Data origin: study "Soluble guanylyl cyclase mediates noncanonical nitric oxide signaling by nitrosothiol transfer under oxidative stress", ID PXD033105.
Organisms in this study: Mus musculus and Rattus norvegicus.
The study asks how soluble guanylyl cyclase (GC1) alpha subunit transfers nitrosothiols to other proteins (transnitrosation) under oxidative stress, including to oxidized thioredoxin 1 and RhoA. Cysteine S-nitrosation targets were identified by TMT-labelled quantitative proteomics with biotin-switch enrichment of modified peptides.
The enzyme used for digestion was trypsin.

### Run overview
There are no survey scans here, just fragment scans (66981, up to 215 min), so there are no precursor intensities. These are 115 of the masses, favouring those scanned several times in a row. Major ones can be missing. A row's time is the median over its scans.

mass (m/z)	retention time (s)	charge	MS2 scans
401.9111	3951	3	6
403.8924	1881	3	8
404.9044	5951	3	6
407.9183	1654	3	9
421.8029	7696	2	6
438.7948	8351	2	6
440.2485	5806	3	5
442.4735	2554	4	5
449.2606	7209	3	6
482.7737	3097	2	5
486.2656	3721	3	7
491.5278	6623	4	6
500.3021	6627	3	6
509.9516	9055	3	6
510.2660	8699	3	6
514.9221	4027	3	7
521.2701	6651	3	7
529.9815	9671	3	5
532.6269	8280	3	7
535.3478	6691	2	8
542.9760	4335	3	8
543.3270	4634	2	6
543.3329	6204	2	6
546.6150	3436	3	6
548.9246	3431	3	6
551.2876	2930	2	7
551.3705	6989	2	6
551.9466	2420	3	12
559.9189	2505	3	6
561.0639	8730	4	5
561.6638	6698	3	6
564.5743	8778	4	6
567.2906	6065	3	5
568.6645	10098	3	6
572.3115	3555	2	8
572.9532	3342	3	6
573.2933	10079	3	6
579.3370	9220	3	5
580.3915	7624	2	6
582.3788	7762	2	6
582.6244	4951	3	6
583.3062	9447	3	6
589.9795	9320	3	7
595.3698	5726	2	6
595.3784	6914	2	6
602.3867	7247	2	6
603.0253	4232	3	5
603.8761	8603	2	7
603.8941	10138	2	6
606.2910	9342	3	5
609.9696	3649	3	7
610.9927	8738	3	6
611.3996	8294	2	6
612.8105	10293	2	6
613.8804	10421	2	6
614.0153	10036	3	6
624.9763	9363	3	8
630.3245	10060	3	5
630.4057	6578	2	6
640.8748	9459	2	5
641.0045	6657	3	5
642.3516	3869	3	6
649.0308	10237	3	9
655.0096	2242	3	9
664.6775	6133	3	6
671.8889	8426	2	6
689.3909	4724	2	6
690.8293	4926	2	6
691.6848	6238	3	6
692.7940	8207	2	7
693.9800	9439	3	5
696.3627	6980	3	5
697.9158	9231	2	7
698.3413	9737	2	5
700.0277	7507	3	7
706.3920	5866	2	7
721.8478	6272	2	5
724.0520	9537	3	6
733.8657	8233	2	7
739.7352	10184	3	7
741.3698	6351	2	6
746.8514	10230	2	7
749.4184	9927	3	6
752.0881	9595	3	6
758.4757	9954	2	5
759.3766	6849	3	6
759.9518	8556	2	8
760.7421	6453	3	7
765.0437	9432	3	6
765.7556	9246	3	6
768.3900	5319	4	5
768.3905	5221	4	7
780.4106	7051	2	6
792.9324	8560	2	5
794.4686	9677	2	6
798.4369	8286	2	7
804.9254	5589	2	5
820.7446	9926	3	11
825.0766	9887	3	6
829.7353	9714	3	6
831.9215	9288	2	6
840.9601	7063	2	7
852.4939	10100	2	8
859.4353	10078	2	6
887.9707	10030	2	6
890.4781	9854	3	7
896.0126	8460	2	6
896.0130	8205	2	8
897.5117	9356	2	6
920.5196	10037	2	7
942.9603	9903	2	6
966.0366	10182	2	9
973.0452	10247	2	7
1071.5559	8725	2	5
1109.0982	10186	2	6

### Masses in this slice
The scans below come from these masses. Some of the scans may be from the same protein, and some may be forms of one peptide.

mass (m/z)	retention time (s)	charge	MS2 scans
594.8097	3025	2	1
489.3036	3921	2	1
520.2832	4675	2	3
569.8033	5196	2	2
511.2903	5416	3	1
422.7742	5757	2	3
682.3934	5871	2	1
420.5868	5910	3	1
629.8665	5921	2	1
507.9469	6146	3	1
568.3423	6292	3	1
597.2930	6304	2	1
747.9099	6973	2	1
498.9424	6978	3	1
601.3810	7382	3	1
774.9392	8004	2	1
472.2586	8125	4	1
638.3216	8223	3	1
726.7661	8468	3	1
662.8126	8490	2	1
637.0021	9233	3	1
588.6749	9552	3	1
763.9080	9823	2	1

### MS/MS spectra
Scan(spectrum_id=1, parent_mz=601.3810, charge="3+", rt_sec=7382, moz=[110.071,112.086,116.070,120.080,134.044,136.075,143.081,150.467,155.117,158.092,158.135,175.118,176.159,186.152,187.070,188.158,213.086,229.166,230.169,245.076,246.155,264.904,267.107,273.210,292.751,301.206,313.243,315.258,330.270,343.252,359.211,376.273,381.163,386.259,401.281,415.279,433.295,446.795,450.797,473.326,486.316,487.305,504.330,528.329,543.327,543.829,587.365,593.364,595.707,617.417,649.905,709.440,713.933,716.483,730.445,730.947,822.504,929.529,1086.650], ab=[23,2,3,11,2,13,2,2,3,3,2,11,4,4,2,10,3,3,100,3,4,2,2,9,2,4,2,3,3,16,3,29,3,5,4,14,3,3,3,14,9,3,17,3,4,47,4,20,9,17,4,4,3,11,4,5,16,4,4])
Peptide candidates:
#1 (+229.16)-IK(+229.16)EAADVIQK(+229.16), 99%
Protein: Exocyst complex component 5 (Exoc5, P97878, Rattus norvegicus)
Fragment annotation:
143.081	AA internal
187.070	AD internal
230.169	tag ion
315.258	a1
343.252	b1
376.273	y1
415.279	b3(2+)
450.797	b4(2+)
486.316	b5(2+)
487.305	K(+229.16)E internal
504.330	y2
543.829	b6(2+)
593.364	b7(2+)
595.707	parent-NH3(3+)
617.417	y3
649.905	b8(2+)
713.933	b9(2+)
716.483	y4
730.445	y9(2+)
730.947	y9(2+) iso1
1086.650	b6

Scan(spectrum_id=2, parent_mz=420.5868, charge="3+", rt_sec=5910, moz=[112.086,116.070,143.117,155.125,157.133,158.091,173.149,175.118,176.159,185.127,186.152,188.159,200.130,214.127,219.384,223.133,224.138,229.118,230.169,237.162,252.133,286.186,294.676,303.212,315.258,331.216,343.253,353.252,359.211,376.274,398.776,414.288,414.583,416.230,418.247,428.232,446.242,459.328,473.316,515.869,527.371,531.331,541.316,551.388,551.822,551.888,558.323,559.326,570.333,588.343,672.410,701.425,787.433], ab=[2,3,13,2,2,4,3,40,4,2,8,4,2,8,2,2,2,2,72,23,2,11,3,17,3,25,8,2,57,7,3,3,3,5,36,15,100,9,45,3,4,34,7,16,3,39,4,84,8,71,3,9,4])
Peptide candidates:
#1 (+229.16)-ESLLVSVQR, 95%
Protein: Nuclear distribution protein nudE-like 1 (Ndel1, Q78PB6, Rattus norvegicus)
Fragment annotation:
112.086	imm. R-NH3
158.091	y1-NH3
175.118	y1
230.169	tag ion
294.676	y5(2+)
331.216	a1
359.211	b1
414.583	parent-H2O(3+)
418.247	a2
428.232	b2-H2O
446.242	b2
531.331	a3
541.316	b3-H2O
559.326	b3
570.333	y5-H2O
588.343	y5
672.410	b4
701.425	y6

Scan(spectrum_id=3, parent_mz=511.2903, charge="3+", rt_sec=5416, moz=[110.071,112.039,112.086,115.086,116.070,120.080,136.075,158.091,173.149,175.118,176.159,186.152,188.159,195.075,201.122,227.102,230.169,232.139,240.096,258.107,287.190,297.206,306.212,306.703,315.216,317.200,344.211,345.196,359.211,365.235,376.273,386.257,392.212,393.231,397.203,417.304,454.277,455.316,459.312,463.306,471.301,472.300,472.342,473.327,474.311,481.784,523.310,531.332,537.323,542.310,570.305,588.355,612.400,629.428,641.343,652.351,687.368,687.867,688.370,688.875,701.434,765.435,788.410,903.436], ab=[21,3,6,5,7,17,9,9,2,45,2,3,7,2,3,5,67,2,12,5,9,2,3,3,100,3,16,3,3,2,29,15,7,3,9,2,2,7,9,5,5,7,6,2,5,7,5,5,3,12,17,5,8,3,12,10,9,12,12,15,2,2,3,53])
Peptide candidates:
#1 (+229.16)-GGPEAFDPK(+229.16)R, 99%
Protein: Exocyst complex component 5 (Exoc5, P97878, Rattus norvegicus)
Fragment annotation:
112.086	imm. R-NH3
120.080	imm. F
158.091	y1-NH3
175.118	y1
227.102	PE internal
230.169	tag ion
287.190	b1
306.703	y3-NH3(2+)
315.216	y3(2+)
344.211	b2
455.316	PK(+229.16) internal
481.784	y6(2+)
542.310	a4
570.305	b4
612.400	y3-NH3
629.428	y3
641.343	b5
788.410	b6
903.436	b7

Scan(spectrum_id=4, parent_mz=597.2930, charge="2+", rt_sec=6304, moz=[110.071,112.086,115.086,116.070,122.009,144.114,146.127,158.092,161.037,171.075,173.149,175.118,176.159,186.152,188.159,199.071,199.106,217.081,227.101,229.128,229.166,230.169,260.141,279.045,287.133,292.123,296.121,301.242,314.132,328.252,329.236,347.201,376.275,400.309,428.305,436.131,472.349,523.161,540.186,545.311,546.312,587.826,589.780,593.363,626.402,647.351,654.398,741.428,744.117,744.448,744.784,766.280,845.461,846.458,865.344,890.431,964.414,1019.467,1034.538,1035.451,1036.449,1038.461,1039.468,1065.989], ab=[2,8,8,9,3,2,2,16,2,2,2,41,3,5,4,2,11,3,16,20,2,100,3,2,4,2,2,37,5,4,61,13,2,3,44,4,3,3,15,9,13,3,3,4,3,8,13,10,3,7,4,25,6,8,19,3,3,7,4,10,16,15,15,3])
Peptide candidates:
#1 (+229.16)-VVPESC(+45.99)ER, 99%
Protein: Peptidyl-prolyl cis-trans isomerase FKBP9 (Fkbp9, Q66H94, Rattus norvegicus)
Fragment annotation:
112.086	imm. R-NH3
158.092	y1-NH3
175.118	y1
199.071	ES-H2O internal
199.106	PE-CO internal
217.081	ES internal
227.101	PE internal
230.169	tag ion
279.045	C(+45.99)E internal
287.133	y2-NH3
296.121	PES-H2O internal
301.242	a1
314.132	PES internal
329.236	b1
400.309	a2
428.305	b2
436.131	y3-NH3
523.161	y4-NH3
540.186	y4
626.402	a4
654.398	b4
741.428	b5
766.280	y6
865.344	y7
890.431	b6
1019.467	b7

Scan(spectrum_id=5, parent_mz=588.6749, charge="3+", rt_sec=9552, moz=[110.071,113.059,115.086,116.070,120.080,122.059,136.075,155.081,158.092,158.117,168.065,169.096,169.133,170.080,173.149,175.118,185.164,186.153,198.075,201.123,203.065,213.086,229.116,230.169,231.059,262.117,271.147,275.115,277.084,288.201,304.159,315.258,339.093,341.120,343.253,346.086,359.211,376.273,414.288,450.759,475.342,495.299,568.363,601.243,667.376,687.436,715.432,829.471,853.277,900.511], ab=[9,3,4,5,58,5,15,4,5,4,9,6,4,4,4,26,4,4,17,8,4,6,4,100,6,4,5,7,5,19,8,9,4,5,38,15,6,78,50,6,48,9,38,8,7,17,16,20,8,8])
Peptide candidates:
#1 (+229.16)-LAPGFNAEM(+15.99)IVK(+229.16), 99%
Protein: Peptidyl-prolyl cis-trans isomerase FKBP9 (Fkbp9, Q66H94, Rattus norvegicus)
Fragment annotation:
120.080	imm. F
155.081	PG internal
169.096	AP internal
230.169	tag ion
262.117	FN internal
277.084	EM(+15.99) internal
315.258	a1
343.253	b1
376.273	y1
414.288	b2
475.342	y2
568.363	b4
687.436	a5
715.432	b5
829.471	b6
900.511	b7

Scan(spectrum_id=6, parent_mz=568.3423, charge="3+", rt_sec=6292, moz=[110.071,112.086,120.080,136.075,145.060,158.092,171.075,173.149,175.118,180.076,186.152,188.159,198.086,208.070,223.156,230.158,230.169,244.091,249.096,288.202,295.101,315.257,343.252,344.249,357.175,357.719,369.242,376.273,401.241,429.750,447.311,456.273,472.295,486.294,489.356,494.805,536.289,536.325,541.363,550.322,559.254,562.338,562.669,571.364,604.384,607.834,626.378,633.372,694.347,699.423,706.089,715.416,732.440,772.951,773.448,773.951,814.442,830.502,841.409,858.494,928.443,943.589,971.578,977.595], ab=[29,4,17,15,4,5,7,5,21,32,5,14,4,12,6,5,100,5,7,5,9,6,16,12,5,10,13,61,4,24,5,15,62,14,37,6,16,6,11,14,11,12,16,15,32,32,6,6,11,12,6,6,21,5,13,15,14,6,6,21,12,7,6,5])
Peptide candidates:
#1 (+229.16)-RSIGTGGIQDLK(+229.16), 99%
Protein: Exocyst complex component 5 (Exoc5, P97878, Rattus norvegicus)
Fragment annotation:
112.086	imm. R-NH3
230.169	tag ion
357.175	IQD internal
357.719	y4-H2O(2+)
376.273	y1
401.241	b6(2+)
429.750	b7(2+)
456.273	b2-NH3
486.294	b8(2+)
489.356	y2
550.322	b9(2+)
562.338	parent-H2O(3+)
562.669	parent-NH3(3+)
604.384	y3
607.834	b10(2+)
626.378	b4-NH3
715.416	y4-NH3
732.440	y4
830.502	a7
858.494	b7
943.589	a8
971.578	b8

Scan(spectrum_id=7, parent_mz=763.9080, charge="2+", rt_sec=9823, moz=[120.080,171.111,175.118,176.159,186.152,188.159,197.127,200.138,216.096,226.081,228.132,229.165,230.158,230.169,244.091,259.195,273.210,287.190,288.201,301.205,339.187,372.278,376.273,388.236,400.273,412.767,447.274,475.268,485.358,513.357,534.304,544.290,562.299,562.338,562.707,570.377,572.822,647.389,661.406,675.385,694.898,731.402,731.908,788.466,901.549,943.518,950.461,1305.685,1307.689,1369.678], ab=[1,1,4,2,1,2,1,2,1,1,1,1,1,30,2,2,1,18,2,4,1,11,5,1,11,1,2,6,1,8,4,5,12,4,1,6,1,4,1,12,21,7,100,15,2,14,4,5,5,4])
Peptide candidates:
#1 (+229.16)-GLLGM(+15.99)C(+45.99)VGEK(+229.16), 99%
Protein: Peptidyl-prolyl cis-trans isomerase FKBP9 (Fkbp9, Q66H94, Rattus norvegicus)
Fragment annotation:
230.169	tag ion
259.195	a1
287.190	b1
372.278	a2
376.273	y1
400.273	b2
485.358	a3
513.357	b3
562.338	y3
570.377	b4
661.406	y4
731.908	parent-CH4SO(2+)
950.461	y7-CH4SO

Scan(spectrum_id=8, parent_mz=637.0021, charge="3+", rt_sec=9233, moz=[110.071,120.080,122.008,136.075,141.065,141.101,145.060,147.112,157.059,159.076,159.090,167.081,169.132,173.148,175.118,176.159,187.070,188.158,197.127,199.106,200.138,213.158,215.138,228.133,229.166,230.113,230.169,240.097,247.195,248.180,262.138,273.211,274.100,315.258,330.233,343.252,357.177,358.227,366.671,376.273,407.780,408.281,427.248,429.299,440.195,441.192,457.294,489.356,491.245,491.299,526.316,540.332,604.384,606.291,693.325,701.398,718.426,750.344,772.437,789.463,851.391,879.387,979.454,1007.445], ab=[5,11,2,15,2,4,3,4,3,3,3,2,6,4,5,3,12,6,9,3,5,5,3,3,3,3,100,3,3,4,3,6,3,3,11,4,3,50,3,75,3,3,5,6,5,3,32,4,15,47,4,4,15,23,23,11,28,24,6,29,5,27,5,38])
Peptide candidates:
#1 (+229.16)-QVC(+45.99)SGEQLANLDK(+229.16), 99%
Protein: Exocyst complex component 5 (Exoc5, P97878, Rattus norvegicus)
Fragment annotation:
145.060	SG internal
159.076	GE-CO internal
187.070	GE internal
200.138	NL-CO internal
228.133	NL internal
230.169	tag ion
274.100	SGE internal
330.233	a1
358.227	b1
376.273	y1
429.299	a2
457.294	b2
491.299	y2
604.384	y3
606.291	b3
693.325	b4
701.398	y4-NH3
718.426	y4
750.344	b5
772.437	y5-NH3
789.463	y5
851.391	a6
879.387	b6
979.454	a7
1007.445	b7

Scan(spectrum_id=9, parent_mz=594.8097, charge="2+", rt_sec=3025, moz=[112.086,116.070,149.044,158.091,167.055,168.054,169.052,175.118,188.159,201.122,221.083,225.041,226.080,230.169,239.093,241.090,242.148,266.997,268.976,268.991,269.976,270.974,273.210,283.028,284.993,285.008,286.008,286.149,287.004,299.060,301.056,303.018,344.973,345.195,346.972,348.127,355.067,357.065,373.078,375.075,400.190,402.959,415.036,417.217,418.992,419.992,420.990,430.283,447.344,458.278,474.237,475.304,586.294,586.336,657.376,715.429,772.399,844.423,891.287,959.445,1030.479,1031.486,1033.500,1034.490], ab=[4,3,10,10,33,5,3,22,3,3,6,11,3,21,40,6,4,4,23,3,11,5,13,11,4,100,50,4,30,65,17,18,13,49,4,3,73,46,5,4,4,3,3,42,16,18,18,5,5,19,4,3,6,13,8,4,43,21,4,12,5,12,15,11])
Peptide candidates:
#1 (+229.16)-DLQADNQR, 99%
Protein: Nuclear distribution protein nudE-like 1 (Ndel1, Q78PB6, Rattus norvegicus)
Fragment annotation:
112.086	imm. R-NH3
158.091	y1-NH3
175.118	y1
230.169	tag ion
286.149	y2-NH3
345.195	b1
400.190	y3-NH3
417.217	y3
430.283	a2
458.278	b2
586.294	parent-NH3(2+)
586.336	b3
657.376	b4
772.399	b5
844.423	y7

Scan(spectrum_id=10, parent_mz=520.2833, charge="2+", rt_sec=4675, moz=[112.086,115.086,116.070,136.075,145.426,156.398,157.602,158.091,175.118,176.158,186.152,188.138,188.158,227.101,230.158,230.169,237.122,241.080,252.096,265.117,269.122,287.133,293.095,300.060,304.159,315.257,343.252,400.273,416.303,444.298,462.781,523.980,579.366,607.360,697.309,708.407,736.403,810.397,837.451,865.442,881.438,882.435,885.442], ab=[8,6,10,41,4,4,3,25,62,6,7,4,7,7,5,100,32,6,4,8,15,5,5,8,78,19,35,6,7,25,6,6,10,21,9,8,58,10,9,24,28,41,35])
Peptide candidates: not identified

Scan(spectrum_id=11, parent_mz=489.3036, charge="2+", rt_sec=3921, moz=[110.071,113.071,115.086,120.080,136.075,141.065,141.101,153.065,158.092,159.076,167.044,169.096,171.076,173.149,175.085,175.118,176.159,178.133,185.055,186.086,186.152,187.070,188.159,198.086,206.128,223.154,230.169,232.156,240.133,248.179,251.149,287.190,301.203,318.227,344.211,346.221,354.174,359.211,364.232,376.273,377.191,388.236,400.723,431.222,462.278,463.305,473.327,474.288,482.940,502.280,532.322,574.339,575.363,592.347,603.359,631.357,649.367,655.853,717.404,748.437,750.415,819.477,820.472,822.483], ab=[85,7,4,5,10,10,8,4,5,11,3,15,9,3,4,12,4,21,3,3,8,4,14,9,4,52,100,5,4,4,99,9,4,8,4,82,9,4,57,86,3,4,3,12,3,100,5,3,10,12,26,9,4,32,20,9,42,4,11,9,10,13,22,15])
Peptide candidates: not identified

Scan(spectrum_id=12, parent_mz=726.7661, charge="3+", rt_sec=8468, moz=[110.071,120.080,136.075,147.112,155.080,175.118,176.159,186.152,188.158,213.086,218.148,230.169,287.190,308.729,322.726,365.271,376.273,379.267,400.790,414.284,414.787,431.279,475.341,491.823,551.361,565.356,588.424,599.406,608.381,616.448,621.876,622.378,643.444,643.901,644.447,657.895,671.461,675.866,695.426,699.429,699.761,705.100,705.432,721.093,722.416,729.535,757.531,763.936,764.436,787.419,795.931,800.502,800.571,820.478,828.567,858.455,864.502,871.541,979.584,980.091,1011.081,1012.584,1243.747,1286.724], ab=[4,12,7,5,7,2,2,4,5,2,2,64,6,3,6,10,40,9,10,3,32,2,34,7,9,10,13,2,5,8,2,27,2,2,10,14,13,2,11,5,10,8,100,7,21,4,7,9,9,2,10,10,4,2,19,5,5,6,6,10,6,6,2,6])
Compared with scan 5, this peptide measures about 414.27 Da heavier. Shared peaks include that scan's y1 and y2. Shifted by that mass: scan 5's b1 to 757.531 (b3 here), b2 to 828.567 (b4 here), b6 to 1243.747 (b8 here).
Peptide candidates:
#1 (+229.16)-GK(+229.16)LAPGFNAEM(+15.99)IVK(+229.16), 99%
Protein: Peptidyl-prolyl cis-trans isomerase FKBP9 (Fkbp9, Q66H94, Rattus norvegicus)
Fragment annotation:
120.080	imm. F
155.080	PG internal
230.169	tag ion
287.190	b1
322.726	b2(2+)
376.273	y1
379.267	b3(2+)
414.787	b4(2+)
475.341	y2
491.823	b6(2+)
565.356	b7(2+)
588.424	y3
616.448	a2
622.378	b8(2+)
644.447	b2
657.895	b9(2+)
671.461	y4-CH4SO
675.866	y10(2+)
705.432	parent-CH4SO(3+)
721.093	parent-NH3(3+)
722.416	b10(2+)
729.535	a3
757.531	b3
787.419	b11-NH3(2+)
795.931	b11(2+)
800.502	y5-CH4SO
800.571	a4
828.567	b4
864.502	y5
871.541	y6-CH4SO
1243.747	b8
1286.724	y10-CH4SO

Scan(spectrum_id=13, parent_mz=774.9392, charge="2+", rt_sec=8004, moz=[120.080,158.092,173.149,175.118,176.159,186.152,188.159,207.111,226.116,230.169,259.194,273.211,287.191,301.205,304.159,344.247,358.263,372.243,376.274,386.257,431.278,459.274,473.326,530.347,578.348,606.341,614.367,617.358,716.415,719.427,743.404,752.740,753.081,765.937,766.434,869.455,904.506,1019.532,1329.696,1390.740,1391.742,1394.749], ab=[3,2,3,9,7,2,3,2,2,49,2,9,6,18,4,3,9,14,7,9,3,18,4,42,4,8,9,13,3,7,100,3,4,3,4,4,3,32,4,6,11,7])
Peptide candidates:
#1 (+229.16)-AASFLNADGPK(+229.16), 99%
Protein: SH3 and PX domain-containing protein 2B (Sh3pxd2b, A2AAY5, Mus musculus)
Fragment annotation:
120.080	imm. F
230.169	tag ion
273.211	a1
301.205	b1
344.247	a2
358.263	y1-H2O
372.243	b2
376.274	y1
431.278	a3
459.274	b3
473.326	y2
530.347	y3
578.348	a4
606.341	b4
716.415	y5
719.427	b5
765.937	parent-H2O(2+)
766.434	parent-NH3(2+)
904.506	b7
1019.532	b8

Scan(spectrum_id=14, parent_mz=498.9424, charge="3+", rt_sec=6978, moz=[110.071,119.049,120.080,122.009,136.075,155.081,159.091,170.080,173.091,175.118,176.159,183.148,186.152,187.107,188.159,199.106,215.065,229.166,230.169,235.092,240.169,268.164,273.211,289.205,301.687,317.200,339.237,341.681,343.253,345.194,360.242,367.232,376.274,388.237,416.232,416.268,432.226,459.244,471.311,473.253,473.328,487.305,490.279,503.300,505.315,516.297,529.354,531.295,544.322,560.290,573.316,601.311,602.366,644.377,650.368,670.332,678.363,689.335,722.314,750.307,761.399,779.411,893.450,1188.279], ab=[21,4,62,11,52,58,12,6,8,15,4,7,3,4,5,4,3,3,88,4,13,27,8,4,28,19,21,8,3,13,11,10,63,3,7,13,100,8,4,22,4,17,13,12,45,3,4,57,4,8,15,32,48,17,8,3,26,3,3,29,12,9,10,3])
Peptide candidates:
#1 (+229.16)-SDVFTNPEK(+229.16), 99%
Protein: Exocyst complex component 5 (Exoc5, P97878, Rattus norvegicus)
Fragment annotation:
120.080	imm. F
230.169	tag ion
289.205	a1
301.687	y3(2+)
317.200	b1
376.274	y1
432.226	b2
487.305	y2-H2O
503.300	a3
505.315	y2
531.295	b3
602.366	y3
650.368	a4
678.363	b4
761.399	b5-H2O
779.411	b5
893.450	b6

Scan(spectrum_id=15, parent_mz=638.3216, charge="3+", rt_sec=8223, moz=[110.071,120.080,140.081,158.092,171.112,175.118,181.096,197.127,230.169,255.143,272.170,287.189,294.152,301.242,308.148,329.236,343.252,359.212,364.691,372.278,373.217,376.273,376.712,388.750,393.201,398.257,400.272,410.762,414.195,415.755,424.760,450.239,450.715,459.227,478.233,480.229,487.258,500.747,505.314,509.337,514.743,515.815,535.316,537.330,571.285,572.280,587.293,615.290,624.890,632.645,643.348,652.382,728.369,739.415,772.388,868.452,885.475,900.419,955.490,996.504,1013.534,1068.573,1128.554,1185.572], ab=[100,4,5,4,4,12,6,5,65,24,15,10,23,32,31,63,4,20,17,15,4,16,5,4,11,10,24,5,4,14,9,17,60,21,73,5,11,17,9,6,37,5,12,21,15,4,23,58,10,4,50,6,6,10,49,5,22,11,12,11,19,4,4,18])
Peptide candidates:
#1 (+229.16)-VC(+45.99)HLGDQLEGVNTPR, 99%
Protein: Exocyst complex component 5 (Exoc5, P97878, Rattus norvegicus)
Fragment annotation:
110.071	imm. H
158.092	y1-NH3
171.112	LG internal
175.118	y1
230.169	tag ion
255.143	y2-NH3
272.170	y2
301.242	a1
308.148	b3(2+)
329.236	b1
364.691	b4(2+)
373.217	y3
393.201	b5(2+)
414.195	LGDQ internal
450.239	a2
450.715	b6(2+)
478.233	b2
487.258	y4
514.743	b7(2+)
571.285	b8(2+)
587.293	a3
615.290	b3
632.645	parent-NH3(3+)
643.348	y6
728.369	b4
772.388	y7
868.452	y8-NH3
885.475	y8
900.419	b6
996.504	y9-NH3
1013.534	y9
1128.554	y10
1185.572	y11

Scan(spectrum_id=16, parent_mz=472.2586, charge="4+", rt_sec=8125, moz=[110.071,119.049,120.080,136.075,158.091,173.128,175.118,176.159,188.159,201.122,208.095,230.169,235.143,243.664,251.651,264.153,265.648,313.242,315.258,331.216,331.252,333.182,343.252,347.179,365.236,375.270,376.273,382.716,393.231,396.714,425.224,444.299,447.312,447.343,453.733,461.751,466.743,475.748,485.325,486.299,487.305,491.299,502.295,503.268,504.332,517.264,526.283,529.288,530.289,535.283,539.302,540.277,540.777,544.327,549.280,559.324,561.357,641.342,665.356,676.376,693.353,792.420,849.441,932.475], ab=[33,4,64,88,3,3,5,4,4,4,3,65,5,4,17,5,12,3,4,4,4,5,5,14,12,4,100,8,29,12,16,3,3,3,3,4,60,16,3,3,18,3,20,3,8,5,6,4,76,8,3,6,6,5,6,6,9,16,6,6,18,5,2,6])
Peptide candidates:
#1 (+229.16)-YHYVGTFLDGQK(+229.16), 99%
Protein: Peptidyl-prolyl cis-trans isomerase FKBP9 (Fkbp9, Q66H94, Rattus norvegicus)
Fragment annotation:
110.071	imm. H
120.080	imm. F
136.075	imm. Y
230.169	tag ion
265.648	b2(2+)
347.179	b3(2+)
365.236	a1
376.273	y1
393.231	b1
396.714	b4(2+)
425.224	b5(2+)
466.743	b6-H2O(2+)
475.748	b6(2+)
487.305	y2-NH3
502.295	a2
504.332	y2
530.289	b2
540.277	b7-H2O(2+)
540.777	b7-H2O(2+) iso1
544.327	y3-NH3
549.280	b7(2+)
561.357	y3
665.356	a3
676.376	y4
693.353	b3
792.420	b4
849.441	b5
932.475	b6-H2O

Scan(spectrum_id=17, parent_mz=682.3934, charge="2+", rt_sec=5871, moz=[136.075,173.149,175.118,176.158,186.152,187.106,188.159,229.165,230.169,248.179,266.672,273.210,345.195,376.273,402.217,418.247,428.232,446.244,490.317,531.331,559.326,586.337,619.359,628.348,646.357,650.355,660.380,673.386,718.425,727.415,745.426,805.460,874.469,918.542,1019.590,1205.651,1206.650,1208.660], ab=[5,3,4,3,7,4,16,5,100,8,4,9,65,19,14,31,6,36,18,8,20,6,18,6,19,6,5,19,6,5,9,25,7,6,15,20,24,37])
Peptide candidates:
#1 (+229.16)-DTISVENK(+229.16), 99%
Protein: Peptidyl-prolyl cis-trans isomerase FKBP9 (Fkbp9, Q66H94, Rattus norvegicus)
Fragment annotation:
187.106	SV internal
230.169	tag ion
345.195	b1
376.273	y1
418.247	a2
428.232	b2-H2O
446.244	b2
490.317	y2
531.331	a3
559.326	b3
619.359	y3
628.348	b4-H2O
646.357	b4
673.386	parent-H2O(2+)
718.425	y4
727.415	b5-H2O
745.426	b5
805.460	y5
874.469	b6
918.542	y6
1019.590	y7

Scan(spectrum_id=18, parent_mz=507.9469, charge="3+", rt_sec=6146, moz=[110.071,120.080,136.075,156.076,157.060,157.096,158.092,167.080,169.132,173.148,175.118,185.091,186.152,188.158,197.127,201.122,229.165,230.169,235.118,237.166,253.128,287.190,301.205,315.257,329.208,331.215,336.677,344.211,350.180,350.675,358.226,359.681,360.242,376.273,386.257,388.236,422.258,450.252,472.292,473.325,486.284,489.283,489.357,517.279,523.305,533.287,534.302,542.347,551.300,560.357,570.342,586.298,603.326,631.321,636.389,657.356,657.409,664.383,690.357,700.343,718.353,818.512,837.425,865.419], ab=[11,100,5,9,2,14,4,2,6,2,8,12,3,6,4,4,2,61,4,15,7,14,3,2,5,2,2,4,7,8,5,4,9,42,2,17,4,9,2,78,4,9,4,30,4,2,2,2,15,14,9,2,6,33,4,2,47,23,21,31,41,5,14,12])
Peptide candidates:
#1 (+229.16)-GTENSFPSPK(+229.16), 99%
Protein: Nuclear distribution protein nudE-like 1 (Ndel1, Q78PB6, Rattus norvegicus)
Fragment annotation:
120.080	imm. F
157.096	PS-CO internal
167.080	PS-H2O internal
185.091	PS internal
230.169	tag ion
237.166	y2(2+)
287.190	b1
329.208	y4(2+)
360.242	a2
376.273	y1
388.236	b2
473.325	y2
489.283	a3
517.279	b3
542.347	y3-H2O
560.357	y3
603.326	a4
631.321	b4
657.409	y4
690.357	a5
700.343	b5-H2O
718.353	b5
837.425	a6
865.419	b6

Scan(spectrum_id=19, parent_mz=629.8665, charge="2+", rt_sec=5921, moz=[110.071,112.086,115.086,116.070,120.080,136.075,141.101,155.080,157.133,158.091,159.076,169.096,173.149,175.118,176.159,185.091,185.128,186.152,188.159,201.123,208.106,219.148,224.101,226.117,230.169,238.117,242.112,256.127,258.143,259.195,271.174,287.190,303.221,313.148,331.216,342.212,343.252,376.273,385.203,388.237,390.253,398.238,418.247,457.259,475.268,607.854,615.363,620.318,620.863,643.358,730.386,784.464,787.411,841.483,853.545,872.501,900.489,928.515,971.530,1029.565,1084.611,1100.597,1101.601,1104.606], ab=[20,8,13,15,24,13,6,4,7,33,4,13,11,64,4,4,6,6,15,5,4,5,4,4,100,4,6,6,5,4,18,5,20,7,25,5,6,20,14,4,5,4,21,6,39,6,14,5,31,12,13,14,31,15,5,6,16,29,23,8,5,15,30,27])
Peptide candidates:
#1 (+229.16)-TSGPASGLALR, 99%
Protein: 5-taurinomethyluridine-[tRNA] synthase subunit GTPB3, mitochondrial (Gtpbp3, Q5PQQ1, Rattus norvegicus)
Fragment annotation:
112.086	imm. R-NH3
141.101	PA-CO internal
155.080	GP internal
157.133	LA-CO internal
158.091	y1-NH3
159.076	AS internal
169.096	PA internal
175.118	y1
185.128	LA internal
224.101	SGP-H2O internal
226.117	GPA internal
230.169	tag ion
238.117	PAS-H2O internal
242.112	SGP internal
256.127	PAS internal
258.143	SGL internal
271.174	y2-NH3
303.221	a1
313.148	SGPA internal
331.216	b1
342.212	y3-NH3
390.253	a2
418.247	b2
457.259	b3-H2O
475.268	b3
615.363	a5
620.863	parent-H2O(2+)
643.358	b5
730.386	b6
784.464	y8
787.411	b7
841.483	y9
872.501	a8
900.489	b8
928.515	y10
971.530	b9
1084.611	b10

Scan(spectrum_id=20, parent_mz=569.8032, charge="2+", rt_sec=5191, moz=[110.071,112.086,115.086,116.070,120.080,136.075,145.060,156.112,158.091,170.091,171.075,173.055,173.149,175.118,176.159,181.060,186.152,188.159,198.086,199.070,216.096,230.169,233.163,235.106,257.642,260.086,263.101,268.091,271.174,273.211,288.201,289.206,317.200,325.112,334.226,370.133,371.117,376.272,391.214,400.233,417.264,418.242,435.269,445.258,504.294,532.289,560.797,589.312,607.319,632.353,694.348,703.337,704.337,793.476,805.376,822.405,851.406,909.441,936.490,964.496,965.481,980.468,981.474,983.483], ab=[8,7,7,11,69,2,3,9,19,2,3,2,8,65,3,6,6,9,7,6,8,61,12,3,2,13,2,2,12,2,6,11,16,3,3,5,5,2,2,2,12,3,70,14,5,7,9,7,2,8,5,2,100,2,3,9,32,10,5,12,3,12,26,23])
Peptide candidates:
#1 (+229.16)-SQSGDFLR, 99%
Protein: Peptidyl-prolyl cis-trans isomerase FKBP9 (Fkbp9, Q66H94, Rattus norvegicus)
Fragment annotation:
112.086	imm. R-NH3
120.080	imm. F
145.060	SG internal
158.091	y1-NH3
173.055	GD internal
175.118	y1
198.086	QS-H2O internal
216.096	QS internal
230.169	tag ion
235.106	DF-CO internal
260.086	SGD internal
263.101	DF internal
271.174	y2-NH3
288.201	y2
289.206	a1
317.200	b1
417.264	a2
418.242	y3-NH3
435.269	y3
445.258	b2
504.294	a3
532.289	b3
560.797	parent-H2O(2+)
589.312	b4
607.319	y5
694.348	y6
704.337	b5
805.376	y7-NH3
822.405	y7
851.406	b6
936.490	a7
964.496	b7

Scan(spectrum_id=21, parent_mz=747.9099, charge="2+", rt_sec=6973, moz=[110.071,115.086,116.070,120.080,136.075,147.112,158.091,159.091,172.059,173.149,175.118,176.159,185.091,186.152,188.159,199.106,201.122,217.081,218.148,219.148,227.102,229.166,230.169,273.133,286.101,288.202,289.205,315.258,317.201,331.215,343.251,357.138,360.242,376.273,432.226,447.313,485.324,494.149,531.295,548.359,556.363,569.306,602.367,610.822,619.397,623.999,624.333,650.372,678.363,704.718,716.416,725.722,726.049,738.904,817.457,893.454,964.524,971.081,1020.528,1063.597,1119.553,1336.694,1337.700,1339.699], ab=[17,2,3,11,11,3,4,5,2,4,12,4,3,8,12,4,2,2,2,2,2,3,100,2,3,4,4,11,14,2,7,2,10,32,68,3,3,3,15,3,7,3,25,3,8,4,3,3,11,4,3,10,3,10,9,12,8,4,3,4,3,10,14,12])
Same neutral mass as scan 14, in a different charge state and at about the same time. The peaks in common include scan 14's b1, b2, b3, b4, b6, y1 and y3.
Peptide candidates:
#1 (+229.16)-SDVFTNPEK(+229.16), 99%
Protein: Exocyst complex component 5 (Exoc5, P97878, Rattus norvegicus)
Fragment annotation:
120.080	imm. F
230.169	tag ion
289.205	a1
317.201	b1
376.273	y1
432.226	b2
531.295	b3
602.367	y3
650.372	a4
678.363	b4
716.416	y4
738.904	parent-H2O(2+)
817.457	y5
893.454	b6
964.524	y6
1063.597	y7
1119.553	b8

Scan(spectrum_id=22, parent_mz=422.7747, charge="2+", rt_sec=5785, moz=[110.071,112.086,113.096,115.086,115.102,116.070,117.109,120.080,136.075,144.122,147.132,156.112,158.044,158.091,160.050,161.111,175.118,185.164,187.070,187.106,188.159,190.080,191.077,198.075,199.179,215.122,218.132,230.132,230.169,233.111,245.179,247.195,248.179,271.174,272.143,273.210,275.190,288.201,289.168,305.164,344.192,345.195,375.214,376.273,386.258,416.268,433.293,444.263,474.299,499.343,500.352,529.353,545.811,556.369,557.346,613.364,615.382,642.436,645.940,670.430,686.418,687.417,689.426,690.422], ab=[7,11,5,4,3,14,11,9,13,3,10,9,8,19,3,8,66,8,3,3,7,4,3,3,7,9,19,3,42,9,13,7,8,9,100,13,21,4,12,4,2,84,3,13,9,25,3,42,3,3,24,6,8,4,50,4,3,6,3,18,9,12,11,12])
Peptide candidates: unidentified

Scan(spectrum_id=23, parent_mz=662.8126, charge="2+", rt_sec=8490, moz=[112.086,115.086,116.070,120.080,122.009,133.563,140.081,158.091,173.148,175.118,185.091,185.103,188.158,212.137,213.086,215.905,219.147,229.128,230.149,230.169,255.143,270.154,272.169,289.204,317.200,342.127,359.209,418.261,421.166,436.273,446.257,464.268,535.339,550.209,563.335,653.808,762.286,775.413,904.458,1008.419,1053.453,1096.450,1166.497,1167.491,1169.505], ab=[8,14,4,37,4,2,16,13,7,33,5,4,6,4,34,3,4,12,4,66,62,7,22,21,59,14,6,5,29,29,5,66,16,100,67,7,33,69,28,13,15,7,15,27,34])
Peptide candidates:
#1 (+229.16)-SFVPDEC(+45.99)PR, 99%
Protein: Peptidyl-prolyl cis-trans isomerase FKBP9 (Fkbp9, Q66H94, Rattus norvegicus)
Fragment annotation:
112.086	imm. R-NH3
120.080	imm. F
158.091	y1-NH3
175.118	y1
185.091	PD-CO internal
213.086	PD internal
230.169	tag ion
255.143	y2-NH3
272.169	y2
289.204	a1
317.200	b1
342.127	PDE internal
421.166	y3
436.273	a2
446.257	b2-H2O
464.268	b2
535.339	a3
550.209	y4
563.335	b3
653.808	parent-H2O(2+)
762.286	y6
775.413	b5
904.458	b6
1008.419	y8
1053.453	b7

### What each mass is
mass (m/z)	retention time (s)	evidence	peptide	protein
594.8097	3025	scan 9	(+229.16)-DLQADNQR	Ndel1
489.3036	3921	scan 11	unknown	-
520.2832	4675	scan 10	unknown	-
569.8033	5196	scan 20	(+229.16)-SQSGDFLR	Fkbp9
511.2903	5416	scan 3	(+229.16)-GGPEAFDPK(+229.16)R	Exoc5
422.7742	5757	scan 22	unknown	-
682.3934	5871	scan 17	(+229.16)-DTISVENK(+229.16)	Fkbp9
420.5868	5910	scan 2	(+229.16)-ESLLVSVQR	Ndel1
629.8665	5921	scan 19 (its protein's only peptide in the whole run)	(+229.16)-TSGPASGLALR	Gtpbp3 (rests on one peptide)
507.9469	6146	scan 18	(+229.16)-GTENSFPSPK(+229.16)	Ndel1
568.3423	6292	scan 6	(+229.16)-RSIGTGGIQDLK(+229.16)	Exoc5
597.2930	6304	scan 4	(+229.16)-VVPESC(+45.99)ER	Fkbp9
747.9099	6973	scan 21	(+229.16)-SDVFTNPEK(+229.16)	Exoc5
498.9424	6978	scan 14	(+229.16)-SDVFTNPEK(+229.16)	Exoc5
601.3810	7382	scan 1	(+229.16)-IK(+229.16)EAADVIQK(+229.16)	Exoc5
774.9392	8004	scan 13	(+229.16)-AASFLNADGPK(+229.16)	Sh3pxd2b
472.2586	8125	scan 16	(+229.16)-YHYVGTFLDGQK(+229.16)	Fkbp9
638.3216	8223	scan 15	(+229.16)-VC(+45.99)HLGDQLEGVNTPR	Exoc5
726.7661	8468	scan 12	(+229.16)-GK(+229.16)LAPGFNAEM(+15.99)IVK(+229.16)	Fkbp9
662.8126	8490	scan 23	(+229.16)-SFVPDEC(+45.99)PR	Fkbp9
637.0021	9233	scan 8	(+229.16)-QVC(+45.99)SGEQLANLDK(+229.16)	Exoc5
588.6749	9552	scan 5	(+229.16)-LAPGFNAEM(+15.99)IVK(+229.16)	Fkbp9
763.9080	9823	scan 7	(+229.16)-GLLGM(+15.99)C(+45.99)VGEK(+229.16)	Fkbp9

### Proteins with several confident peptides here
- Scans 1, 3, 6, 8, 14, 15 and 21: 6 peptides of Exocyst complex component 5 (Exoc5, P97878, Rattus norvegicus). These scans cover residues 32-41, 110-124, 147-165, 377-388 and 673-685 of its 708 residues.
- Scans 2, 9 and 18: 3 peptides of Nuclear distribution protein nudE-like 1 (Ndel1, Q78PB6, Rattus norvegicus). These scans cover residues 64-71, 161-169 and 224-233 of its 345 residues.
- Scans 4, 5, 7, 12, 16, 17, 20 and 23: 8 peptides of Peptidyl-prolyl cis-trans isomerase FKBP9 (Fkbp9, Q66H94, Rattus norvegicus). These scans cover residues 41-49, 59-70, 209-218, 258-273, 275-282 and 526-539 of its 570 residues.